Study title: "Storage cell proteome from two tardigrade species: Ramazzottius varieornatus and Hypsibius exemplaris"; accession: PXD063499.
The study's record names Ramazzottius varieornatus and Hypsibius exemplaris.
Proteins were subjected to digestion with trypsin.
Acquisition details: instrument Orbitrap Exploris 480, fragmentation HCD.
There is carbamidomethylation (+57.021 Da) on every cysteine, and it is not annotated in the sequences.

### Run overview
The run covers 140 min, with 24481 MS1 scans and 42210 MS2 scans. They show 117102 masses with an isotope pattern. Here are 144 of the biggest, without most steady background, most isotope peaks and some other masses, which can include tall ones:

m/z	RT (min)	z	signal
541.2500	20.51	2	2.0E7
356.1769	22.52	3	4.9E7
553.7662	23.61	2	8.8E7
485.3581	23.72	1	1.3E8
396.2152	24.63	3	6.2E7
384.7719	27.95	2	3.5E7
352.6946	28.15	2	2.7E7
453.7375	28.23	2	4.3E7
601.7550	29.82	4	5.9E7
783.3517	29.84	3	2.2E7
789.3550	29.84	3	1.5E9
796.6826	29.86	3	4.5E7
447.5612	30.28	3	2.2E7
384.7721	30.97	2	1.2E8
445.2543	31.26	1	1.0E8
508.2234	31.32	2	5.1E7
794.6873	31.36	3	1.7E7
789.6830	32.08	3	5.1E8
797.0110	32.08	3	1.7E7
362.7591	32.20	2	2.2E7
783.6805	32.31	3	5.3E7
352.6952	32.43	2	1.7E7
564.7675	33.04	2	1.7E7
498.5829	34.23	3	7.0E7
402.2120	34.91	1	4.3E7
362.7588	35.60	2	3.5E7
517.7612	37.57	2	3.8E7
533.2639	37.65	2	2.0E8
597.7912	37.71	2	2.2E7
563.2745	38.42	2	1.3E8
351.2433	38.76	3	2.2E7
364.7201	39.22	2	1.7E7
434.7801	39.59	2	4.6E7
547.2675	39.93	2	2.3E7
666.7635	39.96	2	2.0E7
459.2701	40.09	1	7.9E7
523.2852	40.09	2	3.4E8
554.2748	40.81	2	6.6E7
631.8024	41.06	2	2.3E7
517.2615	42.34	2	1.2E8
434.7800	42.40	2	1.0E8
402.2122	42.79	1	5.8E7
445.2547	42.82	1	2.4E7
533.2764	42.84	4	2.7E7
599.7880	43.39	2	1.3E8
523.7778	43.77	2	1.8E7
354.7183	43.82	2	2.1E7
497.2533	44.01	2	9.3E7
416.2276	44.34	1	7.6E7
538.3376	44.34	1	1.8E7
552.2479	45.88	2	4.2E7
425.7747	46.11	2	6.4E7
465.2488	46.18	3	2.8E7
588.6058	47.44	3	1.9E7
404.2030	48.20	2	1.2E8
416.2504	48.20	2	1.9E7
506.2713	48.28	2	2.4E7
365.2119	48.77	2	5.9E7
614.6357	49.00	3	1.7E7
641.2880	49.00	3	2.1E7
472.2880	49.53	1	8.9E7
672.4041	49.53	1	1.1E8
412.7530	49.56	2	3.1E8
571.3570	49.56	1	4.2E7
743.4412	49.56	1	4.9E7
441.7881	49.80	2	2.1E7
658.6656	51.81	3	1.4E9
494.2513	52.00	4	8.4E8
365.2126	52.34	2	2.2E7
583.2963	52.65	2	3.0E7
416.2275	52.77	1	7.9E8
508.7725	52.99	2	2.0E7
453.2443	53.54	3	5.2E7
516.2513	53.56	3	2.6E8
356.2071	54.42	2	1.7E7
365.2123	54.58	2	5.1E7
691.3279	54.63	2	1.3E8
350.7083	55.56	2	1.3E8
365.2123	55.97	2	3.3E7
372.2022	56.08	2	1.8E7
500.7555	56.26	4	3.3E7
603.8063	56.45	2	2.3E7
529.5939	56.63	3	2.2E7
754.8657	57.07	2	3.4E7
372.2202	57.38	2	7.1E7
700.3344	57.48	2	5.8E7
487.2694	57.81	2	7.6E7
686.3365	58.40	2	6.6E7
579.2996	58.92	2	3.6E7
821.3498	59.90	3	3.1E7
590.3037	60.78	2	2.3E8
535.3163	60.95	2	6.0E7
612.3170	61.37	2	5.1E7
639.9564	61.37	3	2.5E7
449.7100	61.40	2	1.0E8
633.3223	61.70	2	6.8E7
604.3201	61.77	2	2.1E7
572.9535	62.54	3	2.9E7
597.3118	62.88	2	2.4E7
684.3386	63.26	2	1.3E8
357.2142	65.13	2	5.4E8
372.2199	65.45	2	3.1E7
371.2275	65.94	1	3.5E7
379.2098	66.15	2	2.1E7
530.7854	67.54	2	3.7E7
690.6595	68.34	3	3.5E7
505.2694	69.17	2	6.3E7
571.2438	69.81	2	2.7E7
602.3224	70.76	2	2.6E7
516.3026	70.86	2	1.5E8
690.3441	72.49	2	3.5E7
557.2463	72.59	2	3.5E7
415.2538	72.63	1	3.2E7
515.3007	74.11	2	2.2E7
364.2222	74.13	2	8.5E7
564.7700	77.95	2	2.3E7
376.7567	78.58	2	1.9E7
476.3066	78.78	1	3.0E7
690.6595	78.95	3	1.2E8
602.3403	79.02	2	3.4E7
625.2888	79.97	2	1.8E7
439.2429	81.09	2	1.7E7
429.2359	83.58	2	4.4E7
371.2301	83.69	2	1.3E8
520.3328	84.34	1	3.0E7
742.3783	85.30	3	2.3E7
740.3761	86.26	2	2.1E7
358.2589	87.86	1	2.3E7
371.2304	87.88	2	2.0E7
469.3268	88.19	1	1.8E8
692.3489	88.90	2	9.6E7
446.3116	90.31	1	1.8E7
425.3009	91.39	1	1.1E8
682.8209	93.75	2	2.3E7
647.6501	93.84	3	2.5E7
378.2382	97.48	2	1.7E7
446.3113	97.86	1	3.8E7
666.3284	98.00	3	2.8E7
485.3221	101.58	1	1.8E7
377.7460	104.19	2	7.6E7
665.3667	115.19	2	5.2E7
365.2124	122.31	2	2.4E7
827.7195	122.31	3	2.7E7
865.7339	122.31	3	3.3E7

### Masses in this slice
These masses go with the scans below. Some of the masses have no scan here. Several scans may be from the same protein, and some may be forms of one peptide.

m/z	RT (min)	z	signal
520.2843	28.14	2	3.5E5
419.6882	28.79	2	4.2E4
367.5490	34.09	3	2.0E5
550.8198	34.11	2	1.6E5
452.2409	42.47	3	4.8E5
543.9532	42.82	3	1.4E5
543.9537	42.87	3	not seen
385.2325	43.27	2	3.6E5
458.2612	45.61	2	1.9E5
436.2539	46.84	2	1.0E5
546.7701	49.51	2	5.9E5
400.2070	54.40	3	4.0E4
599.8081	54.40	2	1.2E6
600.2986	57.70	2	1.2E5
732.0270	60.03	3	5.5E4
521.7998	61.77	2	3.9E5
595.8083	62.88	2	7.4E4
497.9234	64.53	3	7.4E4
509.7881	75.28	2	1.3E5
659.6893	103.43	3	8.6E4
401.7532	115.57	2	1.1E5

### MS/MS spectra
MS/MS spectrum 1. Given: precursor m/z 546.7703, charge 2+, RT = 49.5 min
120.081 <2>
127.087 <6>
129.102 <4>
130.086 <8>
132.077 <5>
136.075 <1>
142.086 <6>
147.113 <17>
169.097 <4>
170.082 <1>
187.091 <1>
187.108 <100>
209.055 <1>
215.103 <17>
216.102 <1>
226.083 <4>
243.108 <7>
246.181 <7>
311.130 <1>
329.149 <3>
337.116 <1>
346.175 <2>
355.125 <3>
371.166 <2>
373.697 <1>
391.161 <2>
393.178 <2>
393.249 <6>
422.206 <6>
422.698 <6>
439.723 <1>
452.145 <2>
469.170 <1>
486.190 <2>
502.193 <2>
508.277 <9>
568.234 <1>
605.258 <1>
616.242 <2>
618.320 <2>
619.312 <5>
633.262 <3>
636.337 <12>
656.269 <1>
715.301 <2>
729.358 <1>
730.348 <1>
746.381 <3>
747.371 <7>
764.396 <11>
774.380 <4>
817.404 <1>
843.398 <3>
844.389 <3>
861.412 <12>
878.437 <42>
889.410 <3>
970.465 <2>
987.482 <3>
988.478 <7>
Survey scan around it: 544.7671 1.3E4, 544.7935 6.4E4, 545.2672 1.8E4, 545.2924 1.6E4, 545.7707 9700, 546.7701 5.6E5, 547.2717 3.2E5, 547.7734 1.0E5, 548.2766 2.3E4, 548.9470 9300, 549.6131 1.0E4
Candidates, best first:
1. DVNQQDFVK	firm
Fragment annotation:
- immonium F, 120.08
- y1-H2O, 129.10
- y1-NH3, 130.09
- y1, 147.11
- a2, 187.11
- b2, 215.10
- internal-NQ, 243.11
- y2, 246.18
- b3, 329.15
- internal-NQQ, 371.17
- y6-H2O(2+), 373.70
- internal-QDF, 391.16
- y3, 393.25
- y7(2+), 439.72
- y4, 508.28
- b5-NH3, 568.23
- y5-H2O, 618.32
- y5-NH3, 619.31
- y5, 636.34
- y6-H2O, 746.38
- y6-NH3, 747.37
- y6, 764.40
- y7-NH3, 861.41
- y7, 878.44

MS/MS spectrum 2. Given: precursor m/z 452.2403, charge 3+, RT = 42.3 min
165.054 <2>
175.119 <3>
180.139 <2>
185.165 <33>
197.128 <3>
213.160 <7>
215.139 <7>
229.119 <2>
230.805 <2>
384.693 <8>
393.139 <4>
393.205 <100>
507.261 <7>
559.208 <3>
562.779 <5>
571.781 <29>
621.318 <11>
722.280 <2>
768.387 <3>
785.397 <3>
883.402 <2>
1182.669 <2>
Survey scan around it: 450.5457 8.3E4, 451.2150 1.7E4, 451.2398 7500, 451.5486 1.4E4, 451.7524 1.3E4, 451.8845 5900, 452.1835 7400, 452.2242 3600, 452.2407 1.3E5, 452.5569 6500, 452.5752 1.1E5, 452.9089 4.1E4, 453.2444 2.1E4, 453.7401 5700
Candidates, best first:
1. LVEIDPENGGRR	good
Fragment annotation:
- y1, 175.12
- a2, 185.17
- b2, 213.16
- internal-VE, 229.12
- y7-NH3(2+), 384.69
- y7(2+), 393.21
- y9(2+), 507.26
- y10-H2O(2+), 562.78
- y10(2+), 571.78
- y11(2+), 621.32
- y7, 785.40
- y8-NH3, 883.40

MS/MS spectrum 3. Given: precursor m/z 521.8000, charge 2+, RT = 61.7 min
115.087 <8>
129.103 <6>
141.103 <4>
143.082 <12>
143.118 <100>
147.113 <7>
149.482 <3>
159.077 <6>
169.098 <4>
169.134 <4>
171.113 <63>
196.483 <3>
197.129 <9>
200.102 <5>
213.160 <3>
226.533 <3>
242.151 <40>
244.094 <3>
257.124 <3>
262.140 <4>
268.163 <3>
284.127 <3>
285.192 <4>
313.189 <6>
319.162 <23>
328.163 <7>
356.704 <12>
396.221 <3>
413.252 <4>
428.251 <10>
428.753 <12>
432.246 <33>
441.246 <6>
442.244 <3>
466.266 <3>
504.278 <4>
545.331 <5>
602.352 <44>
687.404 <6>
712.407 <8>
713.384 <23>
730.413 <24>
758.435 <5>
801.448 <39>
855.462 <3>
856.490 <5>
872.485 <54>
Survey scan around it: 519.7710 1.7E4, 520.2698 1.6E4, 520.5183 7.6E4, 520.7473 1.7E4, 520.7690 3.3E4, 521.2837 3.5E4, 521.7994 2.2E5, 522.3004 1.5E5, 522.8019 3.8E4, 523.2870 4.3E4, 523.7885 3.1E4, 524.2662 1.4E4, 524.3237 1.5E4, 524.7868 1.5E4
Candidates, best first:
1. GLAAQGILGDK	firm
Fragment annotation:
- internal-AA-CO, 115.09
- y1-H2O, 129.10
- internal-AA, 143.08
- a2, 143.12
- y1, 147.11
- b2, 171.11
- internal-AQ, 200.10
- b3, 242.15
- internal-AQG, 257.12
- y2, 262.14
- a4, 285.19
- b4, 313.19
- y3, 319.16
- internal-AAQG, 328.16
- y7-H2O(2+), 356.70
- a5, 413.25
- y4, 432.25
- b5, 441.25
- y5, 545.33
- y6, 602.35
- y7-H2O, 712.41
- y7-NH3, 713.38
- y7, 730.41
- y8, 801.45
- y9-NH3, 855.46
- y9, 872.49

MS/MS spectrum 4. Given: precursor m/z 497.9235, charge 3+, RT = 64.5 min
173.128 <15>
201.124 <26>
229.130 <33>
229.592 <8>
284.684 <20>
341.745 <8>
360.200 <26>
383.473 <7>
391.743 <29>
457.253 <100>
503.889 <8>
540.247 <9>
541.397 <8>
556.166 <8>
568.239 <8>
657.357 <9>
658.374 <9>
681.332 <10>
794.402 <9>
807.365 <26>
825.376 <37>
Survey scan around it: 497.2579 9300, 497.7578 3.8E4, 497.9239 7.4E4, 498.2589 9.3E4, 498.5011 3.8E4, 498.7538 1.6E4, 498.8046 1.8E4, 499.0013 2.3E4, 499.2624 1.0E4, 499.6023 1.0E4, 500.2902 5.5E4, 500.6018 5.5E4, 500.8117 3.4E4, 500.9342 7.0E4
Candidates, best first:
1. DLDSHLSGPIPGAGR	good
Fragment annotation:
- a2, 201.12
- y5(2+), 229.13
- y4, 360.20
- y5, 457.25
- a5, 540.25
- b5, 568.24
- b8-H2O, 807.37
- b8, 825.38

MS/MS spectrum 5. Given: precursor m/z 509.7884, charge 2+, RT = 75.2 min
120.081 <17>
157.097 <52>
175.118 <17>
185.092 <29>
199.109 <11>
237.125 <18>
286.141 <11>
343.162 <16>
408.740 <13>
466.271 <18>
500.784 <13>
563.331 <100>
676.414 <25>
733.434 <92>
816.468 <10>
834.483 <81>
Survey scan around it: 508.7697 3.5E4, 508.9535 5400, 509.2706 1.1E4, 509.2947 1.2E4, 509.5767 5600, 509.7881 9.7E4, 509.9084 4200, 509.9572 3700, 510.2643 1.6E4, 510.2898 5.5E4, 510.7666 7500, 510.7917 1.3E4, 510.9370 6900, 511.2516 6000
Candidates, best first:
1. SPTGIGAFIR	firm
Fragment annotation:
- immonium F, 120.08
- a2, 157.10
- y1, 175.12
- b2, 185.09
- internal-PT, 199.11
- b3, 286.14
- b4, 343.16
- y8-H2O(2+), 408.74
- y9(2+), 466.27
- prec-H2O(2+), 500.78
- y5, 563.33
- y6, 676.41
- y7, 733.43
- y8-H2O, 816.47
- y8, 834.48

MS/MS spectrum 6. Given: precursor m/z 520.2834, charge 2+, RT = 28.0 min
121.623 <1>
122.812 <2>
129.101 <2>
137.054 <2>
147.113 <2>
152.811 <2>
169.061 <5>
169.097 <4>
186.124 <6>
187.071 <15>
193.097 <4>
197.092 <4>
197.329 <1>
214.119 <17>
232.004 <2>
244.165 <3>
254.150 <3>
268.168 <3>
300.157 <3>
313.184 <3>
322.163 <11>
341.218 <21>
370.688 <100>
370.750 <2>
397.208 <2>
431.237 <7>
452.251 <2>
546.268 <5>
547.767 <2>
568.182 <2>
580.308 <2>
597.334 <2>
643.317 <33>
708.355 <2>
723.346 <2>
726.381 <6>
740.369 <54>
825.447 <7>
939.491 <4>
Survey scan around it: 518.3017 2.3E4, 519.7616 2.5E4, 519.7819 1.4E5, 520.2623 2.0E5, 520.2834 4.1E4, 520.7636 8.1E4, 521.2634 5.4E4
Candidates, best first:
1. VNVEQQPPK picked at isotope +1	firm
Fragment annotation:
- y1-H2O, 129.10
- y1, 147.11
- a2, 186.12
- b2-NH3, 197.09
- b2, 214.12
- y2, 244.17
- b3, 313.18
- y3, 341.22
- y4-NH3, 452.25
- y5-NH3, 580.31
- y5, 597.33
- y6, 726.38
- y7, 825.45
- y8, 939.49

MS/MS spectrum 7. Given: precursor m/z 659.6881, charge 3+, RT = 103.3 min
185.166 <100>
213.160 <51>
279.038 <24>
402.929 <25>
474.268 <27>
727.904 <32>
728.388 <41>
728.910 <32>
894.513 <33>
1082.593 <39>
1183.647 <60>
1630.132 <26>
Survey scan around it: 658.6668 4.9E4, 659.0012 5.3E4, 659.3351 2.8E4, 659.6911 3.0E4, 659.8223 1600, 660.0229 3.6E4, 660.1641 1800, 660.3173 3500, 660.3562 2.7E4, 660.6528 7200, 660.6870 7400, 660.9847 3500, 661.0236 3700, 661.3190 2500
Candidates, best first:
1. IVYFDGVTTSGIIHAIDR	good
Fragment annotation:
- a2, 185.17
- b2, 213.16
- y4, 474.27
- y8, 894.51
- y10, 1082.59
- y11, 1183.65

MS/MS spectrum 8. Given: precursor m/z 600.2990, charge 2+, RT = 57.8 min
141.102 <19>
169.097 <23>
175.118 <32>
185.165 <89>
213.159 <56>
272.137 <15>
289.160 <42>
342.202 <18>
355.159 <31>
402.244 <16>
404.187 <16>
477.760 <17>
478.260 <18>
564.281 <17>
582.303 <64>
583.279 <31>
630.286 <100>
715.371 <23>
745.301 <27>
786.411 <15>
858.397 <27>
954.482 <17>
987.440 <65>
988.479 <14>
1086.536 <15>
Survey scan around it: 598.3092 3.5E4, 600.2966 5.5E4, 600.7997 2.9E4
Compared with scan 2, this peptide measures about 155.12 Da lighter. Shared peaks include scan 2's b2 and y1. Shifted by that mass: scan 2's y7 to 630.29 (y6 here).
Candidates, best first:
1. LVEIDPEN(deam)GGR	firm
Fragment annotation:
- y1, 175.12
- a2, 185.17
- b2, 213.16
- y3-NH3, 272.14
- y3, 289.16
- b3, 342.20
- y4, 404.19
- y6, 630.29
- y7, 745.30
- y8, 858.40
- y9, 987.44

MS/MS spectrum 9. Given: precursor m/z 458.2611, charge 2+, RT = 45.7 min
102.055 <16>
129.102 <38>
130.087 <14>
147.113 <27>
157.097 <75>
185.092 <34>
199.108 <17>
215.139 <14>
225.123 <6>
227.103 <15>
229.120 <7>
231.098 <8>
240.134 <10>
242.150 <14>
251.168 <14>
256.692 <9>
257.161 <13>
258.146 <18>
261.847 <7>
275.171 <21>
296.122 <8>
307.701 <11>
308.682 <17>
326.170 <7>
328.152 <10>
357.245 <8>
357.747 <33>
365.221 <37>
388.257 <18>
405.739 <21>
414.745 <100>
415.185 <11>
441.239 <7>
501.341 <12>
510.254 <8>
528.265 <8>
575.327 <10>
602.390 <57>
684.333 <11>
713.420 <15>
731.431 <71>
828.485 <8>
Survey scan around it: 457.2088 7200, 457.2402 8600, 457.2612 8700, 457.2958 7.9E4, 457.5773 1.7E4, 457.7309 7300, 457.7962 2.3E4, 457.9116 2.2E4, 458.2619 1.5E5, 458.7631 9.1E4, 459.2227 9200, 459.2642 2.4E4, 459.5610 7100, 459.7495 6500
Candidates, best first:
1. SPETLLQK	firm
Fragment annotation:
- immonium E, 102.06
- y1-H2O, 129.10
- y1-NH3, 130.09
- y1, 147.11
- a2, 157.10
- b2, 185.09
- internal-PE-CO, 199.11
- internal-TL, 215.14
- internal-PE, 227.10
- internal-ET, 231.10
- internal-LQ, 242.15
- y2-H2O, 257.16
- y2-NH3, 258.15
- y2, 275.17
- b3-H2O, 296.12
- internal-PET, 328.15
- y3, 388.26
- y7-H2O(2+), 405.74
- y7(2+), 414.75
- b4, 415.19
- y4, 501.34
- b5-H2O, 510.25
- b5, 528.27
- y5, 602.39
- y6-H2O, 713.42
- y6, 731.43
- y7, 828.49

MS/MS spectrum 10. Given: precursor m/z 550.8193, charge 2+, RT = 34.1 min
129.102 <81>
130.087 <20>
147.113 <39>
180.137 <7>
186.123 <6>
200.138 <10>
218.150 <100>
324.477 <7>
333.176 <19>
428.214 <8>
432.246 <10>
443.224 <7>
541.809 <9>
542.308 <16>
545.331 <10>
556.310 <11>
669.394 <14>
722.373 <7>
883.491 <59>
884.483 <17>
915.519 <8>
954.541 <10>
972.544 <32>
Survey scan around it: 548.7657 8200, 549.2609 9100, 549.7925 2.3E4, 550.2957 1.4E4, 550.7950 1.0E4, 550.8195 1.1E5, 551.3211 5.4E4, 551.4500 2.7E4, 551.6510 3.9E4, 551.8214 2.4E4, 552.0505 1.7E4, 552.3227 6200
Candidates, best first:
1. KGEQLIVDAK	firm
Fragment annotation:
- y1-H2O, 129.10
- y1-NH3, 130.09
- y1, 147.11
- b2, 186.12
- y2-H2O, 200.14
- y2, 218.15
- y3, 333.18
- internal-GEQL, 428.21
- y4, 432.25
- b4, 443.22
- prec-H2O(2+), 541.81
- prec-NH3(2+), 542.31
- y5, 545.33
- b5, 556.31
- b6, 669.39
- b8, 883.49
- y8, 915.52
- y9, 972.54

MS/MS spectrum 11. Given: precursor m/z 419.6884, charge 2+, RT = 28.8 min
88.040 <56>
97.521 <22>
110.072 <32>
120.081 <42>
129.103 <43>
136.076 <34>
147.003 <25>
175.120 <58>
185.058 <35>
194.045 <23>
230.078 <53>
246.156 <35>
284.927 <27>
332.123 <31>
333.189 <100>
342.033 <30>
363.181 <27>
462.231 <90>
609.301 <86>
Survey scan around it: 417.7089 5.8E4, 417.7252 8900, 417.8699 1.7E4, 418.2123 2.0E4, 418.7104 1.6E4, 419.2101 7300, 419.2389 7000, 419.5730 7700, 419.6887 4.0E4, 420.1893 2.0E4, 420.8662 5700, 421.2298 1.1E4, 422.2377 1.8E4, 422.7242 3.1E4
Candidates, best first:
1. DNFESAR	firm
Fragment annotation:
- a1, 88.04
- immonium F, 120.08
- y1, 175.12
- b2, 230.08
- y2, 246.16
- y3, 333.19
- y4, 462.23
- y5, 609.30

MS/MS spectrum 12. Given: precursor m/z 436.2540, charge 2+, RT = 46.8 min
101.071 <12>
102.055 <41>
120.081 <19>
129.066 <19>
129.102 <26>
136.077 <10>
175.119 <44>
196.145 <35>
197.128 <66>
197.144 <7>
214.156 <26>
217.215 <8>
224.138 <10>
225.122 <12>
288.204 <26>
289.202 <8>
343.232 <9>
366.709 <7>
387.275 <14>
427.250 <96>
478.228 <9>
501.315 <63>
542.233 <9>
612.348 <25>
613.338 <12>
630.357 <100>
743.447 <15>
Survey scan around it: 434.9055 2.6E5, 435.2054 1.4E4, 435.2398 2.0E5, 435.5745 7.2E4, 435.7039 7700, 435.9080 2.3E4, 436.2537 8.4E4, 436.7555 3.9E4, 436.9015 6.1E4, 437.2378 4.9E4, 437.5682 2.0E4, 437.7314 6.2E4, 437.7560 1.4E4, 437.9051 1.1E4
Candidates, best first:
1. QIENVLR	firm
Fragment annotation:
- a1, 101.07
- immonium E, 102.06
- y1, 175.12
- a2, 214.16
- b2-H2O, 224.14
- b2-NH3, 225.12
- y2, 288.20
- y3, 387.28
- prec-H2O(2+), 427.25
- y4, 501.32
- y5-H2O, 612.35
- y5-NH3, 613.34
- y5, 630.36
- y6, 743.45

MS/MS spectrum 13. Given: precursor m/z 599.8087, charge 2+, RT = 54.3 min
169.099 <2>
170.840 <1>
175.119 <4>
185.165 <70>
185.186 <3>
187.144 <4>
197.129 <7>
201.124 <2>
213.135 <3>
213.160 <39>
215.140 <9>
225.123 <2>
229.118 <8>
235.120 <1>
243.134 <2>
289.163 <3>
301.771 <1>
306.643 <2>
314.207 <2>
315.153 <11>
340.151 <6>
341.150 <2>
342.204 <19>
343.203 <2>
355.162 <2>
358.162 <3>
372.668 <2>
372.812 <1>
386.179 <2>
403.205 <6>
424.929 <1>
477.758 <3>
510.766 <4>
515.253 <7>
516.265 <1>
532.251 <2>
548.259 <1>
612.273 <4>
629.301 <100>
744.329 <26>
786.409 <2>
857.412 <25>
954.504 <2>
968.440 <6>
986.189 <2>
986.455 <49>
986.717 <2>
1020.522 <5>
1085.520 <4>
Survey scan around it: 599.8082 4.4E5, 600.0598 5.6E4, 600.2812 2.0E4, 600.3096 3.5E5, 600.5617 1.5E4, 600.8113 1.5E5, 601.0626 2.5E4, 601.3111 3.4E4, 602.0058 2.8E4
Compared with scan 8, this peptide measures about 0.98 Da lighter. Shared peaks include that scan's b2, b3, y1 and y3. Shifted by that mass: scan 8's y4 to 403.21, y6 to 629.30, y7 to 744.33, y8 to 857.41, y9 to 986.46.
Candidates, best first:
1. LVEIDPENGGR	firm
Fragment annotation:
- y1, 175.12
- a2, 185.17
- internal-VE-CO, 201.12
- b2, 213.16
- internal-EI-CO, 215.14
- internal-EI-H2O, 225.12
- internal-VE, 229.12
- internal-EI, 243.13
- y3, 289.16
- y6-NH3(2+), 306.64
- a3, 314.21
- y6(2+), 315.15
- internal-EID-H2O, 340.15
- b3, 342.20
- internal-EID, 358.16
- y7(2+), 372.67
- y4-NH3, 386.18
- y4, 403.21
- y5, 532.25
- y6-NH3, 612.27
- y6, 629.30
- y7, 744.33
- y8, 857.41
- y9-H2O, 968.44
- y9, 986.46
- y10, 1085.52

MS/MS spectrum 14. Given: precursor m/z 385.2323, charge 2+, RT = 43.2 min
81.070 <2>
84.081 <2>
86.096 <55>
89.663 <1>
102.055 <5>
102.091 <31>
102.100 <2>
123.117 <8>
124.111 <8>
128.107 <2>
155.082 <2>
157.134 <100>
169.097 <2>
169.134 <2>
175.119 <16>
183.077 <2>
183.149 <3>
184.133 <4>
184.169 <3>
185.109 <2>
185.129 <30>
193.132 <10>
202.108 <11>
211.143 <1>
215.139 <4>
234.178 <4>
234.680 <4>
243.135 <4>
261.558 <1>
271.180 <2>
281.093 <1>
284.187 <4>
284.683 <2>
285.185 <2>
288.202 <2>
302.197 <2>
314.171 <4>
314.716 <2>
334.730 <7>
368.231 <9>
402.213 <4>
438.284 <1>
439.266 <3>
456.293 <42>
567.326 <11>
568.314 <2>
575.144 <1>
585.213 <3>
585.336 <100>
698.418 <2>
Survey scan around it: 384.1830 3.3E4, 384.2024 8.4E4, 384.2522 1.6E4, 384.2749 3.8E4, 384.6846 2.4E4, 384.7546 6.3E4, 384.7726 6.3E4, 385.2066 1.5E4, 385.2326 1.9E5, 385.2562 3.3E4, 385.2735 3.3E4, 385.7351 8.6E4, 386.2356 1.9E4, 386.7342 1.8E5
Candidates, best first:
1. ALEPLAR	tentative
Fragment annotation:
- immonium L/I, 86.10
- immonium E, 102.06
- a2, 157.13
- y1, 175.12
- internal-PL-CO, 183.15
- b2, 185.13
- internal-PL, 211.14
- internal-LE-CO, 215.14
- internal-LE, 243.14
- b3, 314.17
- y4-H2O, 438.28
- y4-NH3, 439.27
- y4, 456.29
- y5-H2O, 567.33
- y5-NH3, 568.31
- y5, 585.34
- y6, 698.42

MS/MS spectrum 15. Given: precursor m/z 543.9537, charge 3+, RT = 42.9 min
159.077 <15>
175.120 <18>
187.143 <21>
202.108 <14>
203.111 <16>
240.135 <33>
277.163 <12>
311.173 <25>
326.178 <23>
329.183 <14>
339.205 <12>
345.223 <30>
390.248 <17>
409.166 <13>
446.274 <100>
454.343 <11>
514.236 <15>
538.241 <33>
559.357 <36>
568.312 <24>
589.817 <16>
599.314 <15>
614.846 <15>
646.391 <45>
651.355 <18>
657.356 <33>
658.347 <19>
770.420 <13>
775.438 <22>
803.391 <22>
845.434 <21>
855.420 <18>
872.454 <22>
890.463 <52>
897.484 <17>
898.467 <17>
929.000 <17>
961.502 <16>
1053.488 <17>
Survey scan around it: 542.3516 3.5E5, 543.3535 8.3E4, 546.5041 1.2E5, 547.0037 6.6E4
Candidates, best first:
1. KEPAAATADESITVAR	firm
Fragment annotation:
- y1, 175.12
- b2-H2O, 240.14
- internal-PAAA, 311.17
- b7-H2O(2+), 326.18
- y3, 345.22
- y4, 446.27
- y5, 559.36
- b6, 568.31
- y6, 646.39
- b7-H2O, 651.36
- y7, 775.44
- b9, 855.42
- y8-H2O, 872.45
- y8, 890.46
- y9, 961.50
- b11-H2O, 1053.49

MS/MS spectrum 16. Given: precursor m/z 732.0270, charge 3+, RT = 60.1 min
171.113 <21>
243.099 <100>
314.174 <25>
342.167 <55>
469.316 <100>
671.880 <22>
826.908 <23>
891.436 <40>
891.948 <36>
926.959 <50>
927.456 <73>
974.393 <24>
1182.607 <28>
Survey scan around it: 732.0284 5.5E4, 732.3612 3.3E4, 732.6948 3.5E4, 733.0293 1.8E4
Candidates, best first:
1. (ac)-AEVAEEQDVEQAGQQAPPKK	good
Fragment annotation:
- internal-VA, 171.11
- b2, 243.10
- a3, 314.17
- b3, 342.17
- y4, 469.32
- y16(2+), 891.44
- y17(2+), 926.96
- y17(2+) iso1, 927.46

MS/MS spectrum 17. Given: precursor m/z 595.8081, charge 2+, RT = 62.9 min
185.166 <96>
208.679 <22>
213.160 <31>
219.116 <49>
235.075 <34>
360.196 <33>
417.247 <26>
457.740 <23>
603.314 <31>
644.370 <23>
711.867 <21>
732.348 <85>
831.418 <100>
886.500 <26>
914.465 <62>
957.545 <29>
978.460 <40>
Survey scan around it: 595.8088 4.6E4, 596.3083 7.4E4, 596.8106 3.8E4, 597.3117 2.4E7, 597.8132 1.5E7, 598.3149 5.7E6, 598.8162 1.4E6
Candidates, best first:
1. LVM(ox)VEADLER	firm
Fragment annotation:
- a2, 185.17
- b2, 213.16
- b3, 360.20
- y3, 417.25
- y5, 603.31
- y6, 732.35
- y7, 831.42
- y8-CH4SO, 914.47
- y8, 978.46

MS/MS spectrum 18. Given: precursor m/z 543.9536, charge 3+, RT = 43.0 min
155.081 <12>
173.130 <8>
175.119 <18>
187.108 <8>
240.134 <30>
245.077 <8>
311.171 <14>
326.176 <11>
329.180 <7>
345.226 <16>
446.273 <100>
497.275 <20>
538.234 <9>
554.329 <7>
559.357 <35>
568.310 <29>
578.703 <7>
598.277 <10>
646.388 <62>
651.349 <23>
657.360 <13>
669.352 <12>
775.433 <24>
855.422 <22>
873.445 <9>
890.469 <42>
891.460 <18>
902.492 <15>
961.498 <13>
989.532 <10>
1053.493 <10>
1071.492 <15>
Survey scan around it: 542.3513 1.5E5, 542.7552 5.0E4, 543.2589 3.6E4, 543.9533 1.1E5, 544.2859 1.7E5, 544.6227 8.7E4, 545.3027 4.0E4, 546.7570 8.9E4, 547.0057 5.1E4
Same precursor as scan 15 and at about the same time. Recurring here: scan 15's y1, y3, y4, y5, y6, y7, y8 and y9.
Candidates, best first:
1. KEPAAATADESITVAR	firm
Fragment annotation:
- y1, 175.12
- b2-H2O, 240.13
- internal-DE, 245.08
- internal-PAAA, 311.17
- b7-H2O(2+), 326.18
- y3, 345.23
- y4, 446.27
- b5, 497.28
- y5, 559.36
- b6, 568.31
- y6, 646.39
- b7-H2O, 651.35
- b7, 669.35
- y7, 775.43
- b9, 855.42
- y8, 890.47
- y9, 961.50
- b11-H2O, 1053.49
- b11, 1071.49

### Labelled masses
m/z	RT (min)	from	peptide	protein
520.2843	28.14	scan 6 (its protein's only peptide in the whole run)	VNVEQQPPK picked at isotope +1	Uncharacterized protein (A0A1W0WQ10) (rests on one peptide)
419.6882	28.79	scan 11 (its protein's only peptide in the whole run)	DNFESAR	glutathione transferase (A0A9X6ND64) (rests on one peptide)
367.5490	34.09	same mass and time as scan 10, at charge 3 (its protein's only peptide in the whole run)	KGEQLIVDAK	Uncharacterized protein (A0A1W0WQ10) (rests on one peptide)
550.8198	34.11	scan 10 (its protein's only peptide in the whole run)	KGEQLIVDAK	Uncharacterized protein (A0A1W0WQ10) (rests on one peptide)
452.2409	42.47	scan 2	LVEIDPENGGRR	40S ribosomal protein S19 (A0A1W0WD98)
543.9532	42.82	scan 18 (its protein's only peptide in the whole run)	KEPAAATADESITVAR	Aminoacyl tRNA synthase complex-interacting multifunctional protein 1 (A0A1W0WRC2) (rests on one peptide)
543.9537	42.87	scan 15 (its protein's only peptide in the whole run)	KEPAAATADESITVAR	Aminoacyl tRNA synthase complex-interacting multifunctional protein 1 (A0A1W0WRC2) (rests on one peptide)
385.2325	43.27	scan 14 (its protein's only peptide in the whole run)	ALEPLAR (uncertain)	Uncharacterized protein (A0A1D1V3L2), if the peptide is right (rests on one peptide)
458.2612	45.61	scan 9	SPETLLQK	Eukaryotic translation initiation factor 2 subunit 2 (A0A1D1W3U8)
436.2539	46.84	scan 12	QIENVLR	Eukaryotic translation initiation factor 2 subunit 2 (A0A1D1W3U8)
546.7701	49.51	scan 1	DVNQQDFVK	40S ribosomal protein S19 (A0A1W0WD98)
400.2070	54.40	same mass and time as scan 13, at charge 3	LVEIDPENGGR	40S ribosomal protein S19 (A0A1W0WD98)
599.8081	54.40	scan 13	LVEIDPENGGR	40S ribosomal protein S19 (A0A1W0WD98)
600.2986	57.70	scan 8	LVEIDPEN(deam)GGR	40S ribosomal protein S19 (A0A1W0WD98)
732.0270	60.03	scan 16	(ac)-AEVAEEQDVEQAGQQAPPKK	Y-box factor-like protein (A0A1W0X2M3)
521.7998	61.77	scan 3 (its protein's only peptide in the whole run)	GLAAQGILGDK	Uncharacterized protein (A0A9X6NHQ0) (rests on one peptide)
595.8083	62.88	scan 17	LVM(ox)VEADLER	Tropomyosin (A0A1D1UW61)
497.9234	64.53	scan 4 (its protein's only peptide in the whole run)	DLDSHLSGPIPGAGR	Uncharacterized protein (A0A9X6NJW2) (rests on one peptide)
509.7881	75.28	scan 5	SPTGIGAFIR	40S ribosomal protein S19 (A0A1W0WD98)
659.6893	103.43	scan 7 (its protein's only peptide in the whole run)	IVYFDGVTTSGIIHAIDR	FAS1 domain-containing protein (A0A1D1V8K7) (rests on one peptide)
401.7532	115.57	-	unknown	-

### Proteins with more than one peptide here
- Scans 1, 2, 5, 8 and 13: 4 peptides of 40S ribosomal protein S19 (BV898_12575, A0A1W0WD98). These scans cover residues 8-16, 68-77 and 112-123 of its 161 residues.
- Scans 6 and 10: 2 peptides of Uncharacterized protein (BV898_08682, A0A1W0WQ10). These scans cover residues 31-39 and 90-99 of its 158 residues.
- Scans 9 and 12: 2 peptides of Eukaryotic translation initiation factor 2 subunit 2 (RvY_16734-1, A0A1D1W3U8, Ramazzottius varieornatus). These scans cover residues 285-291 and 305-312 of its 354 residues.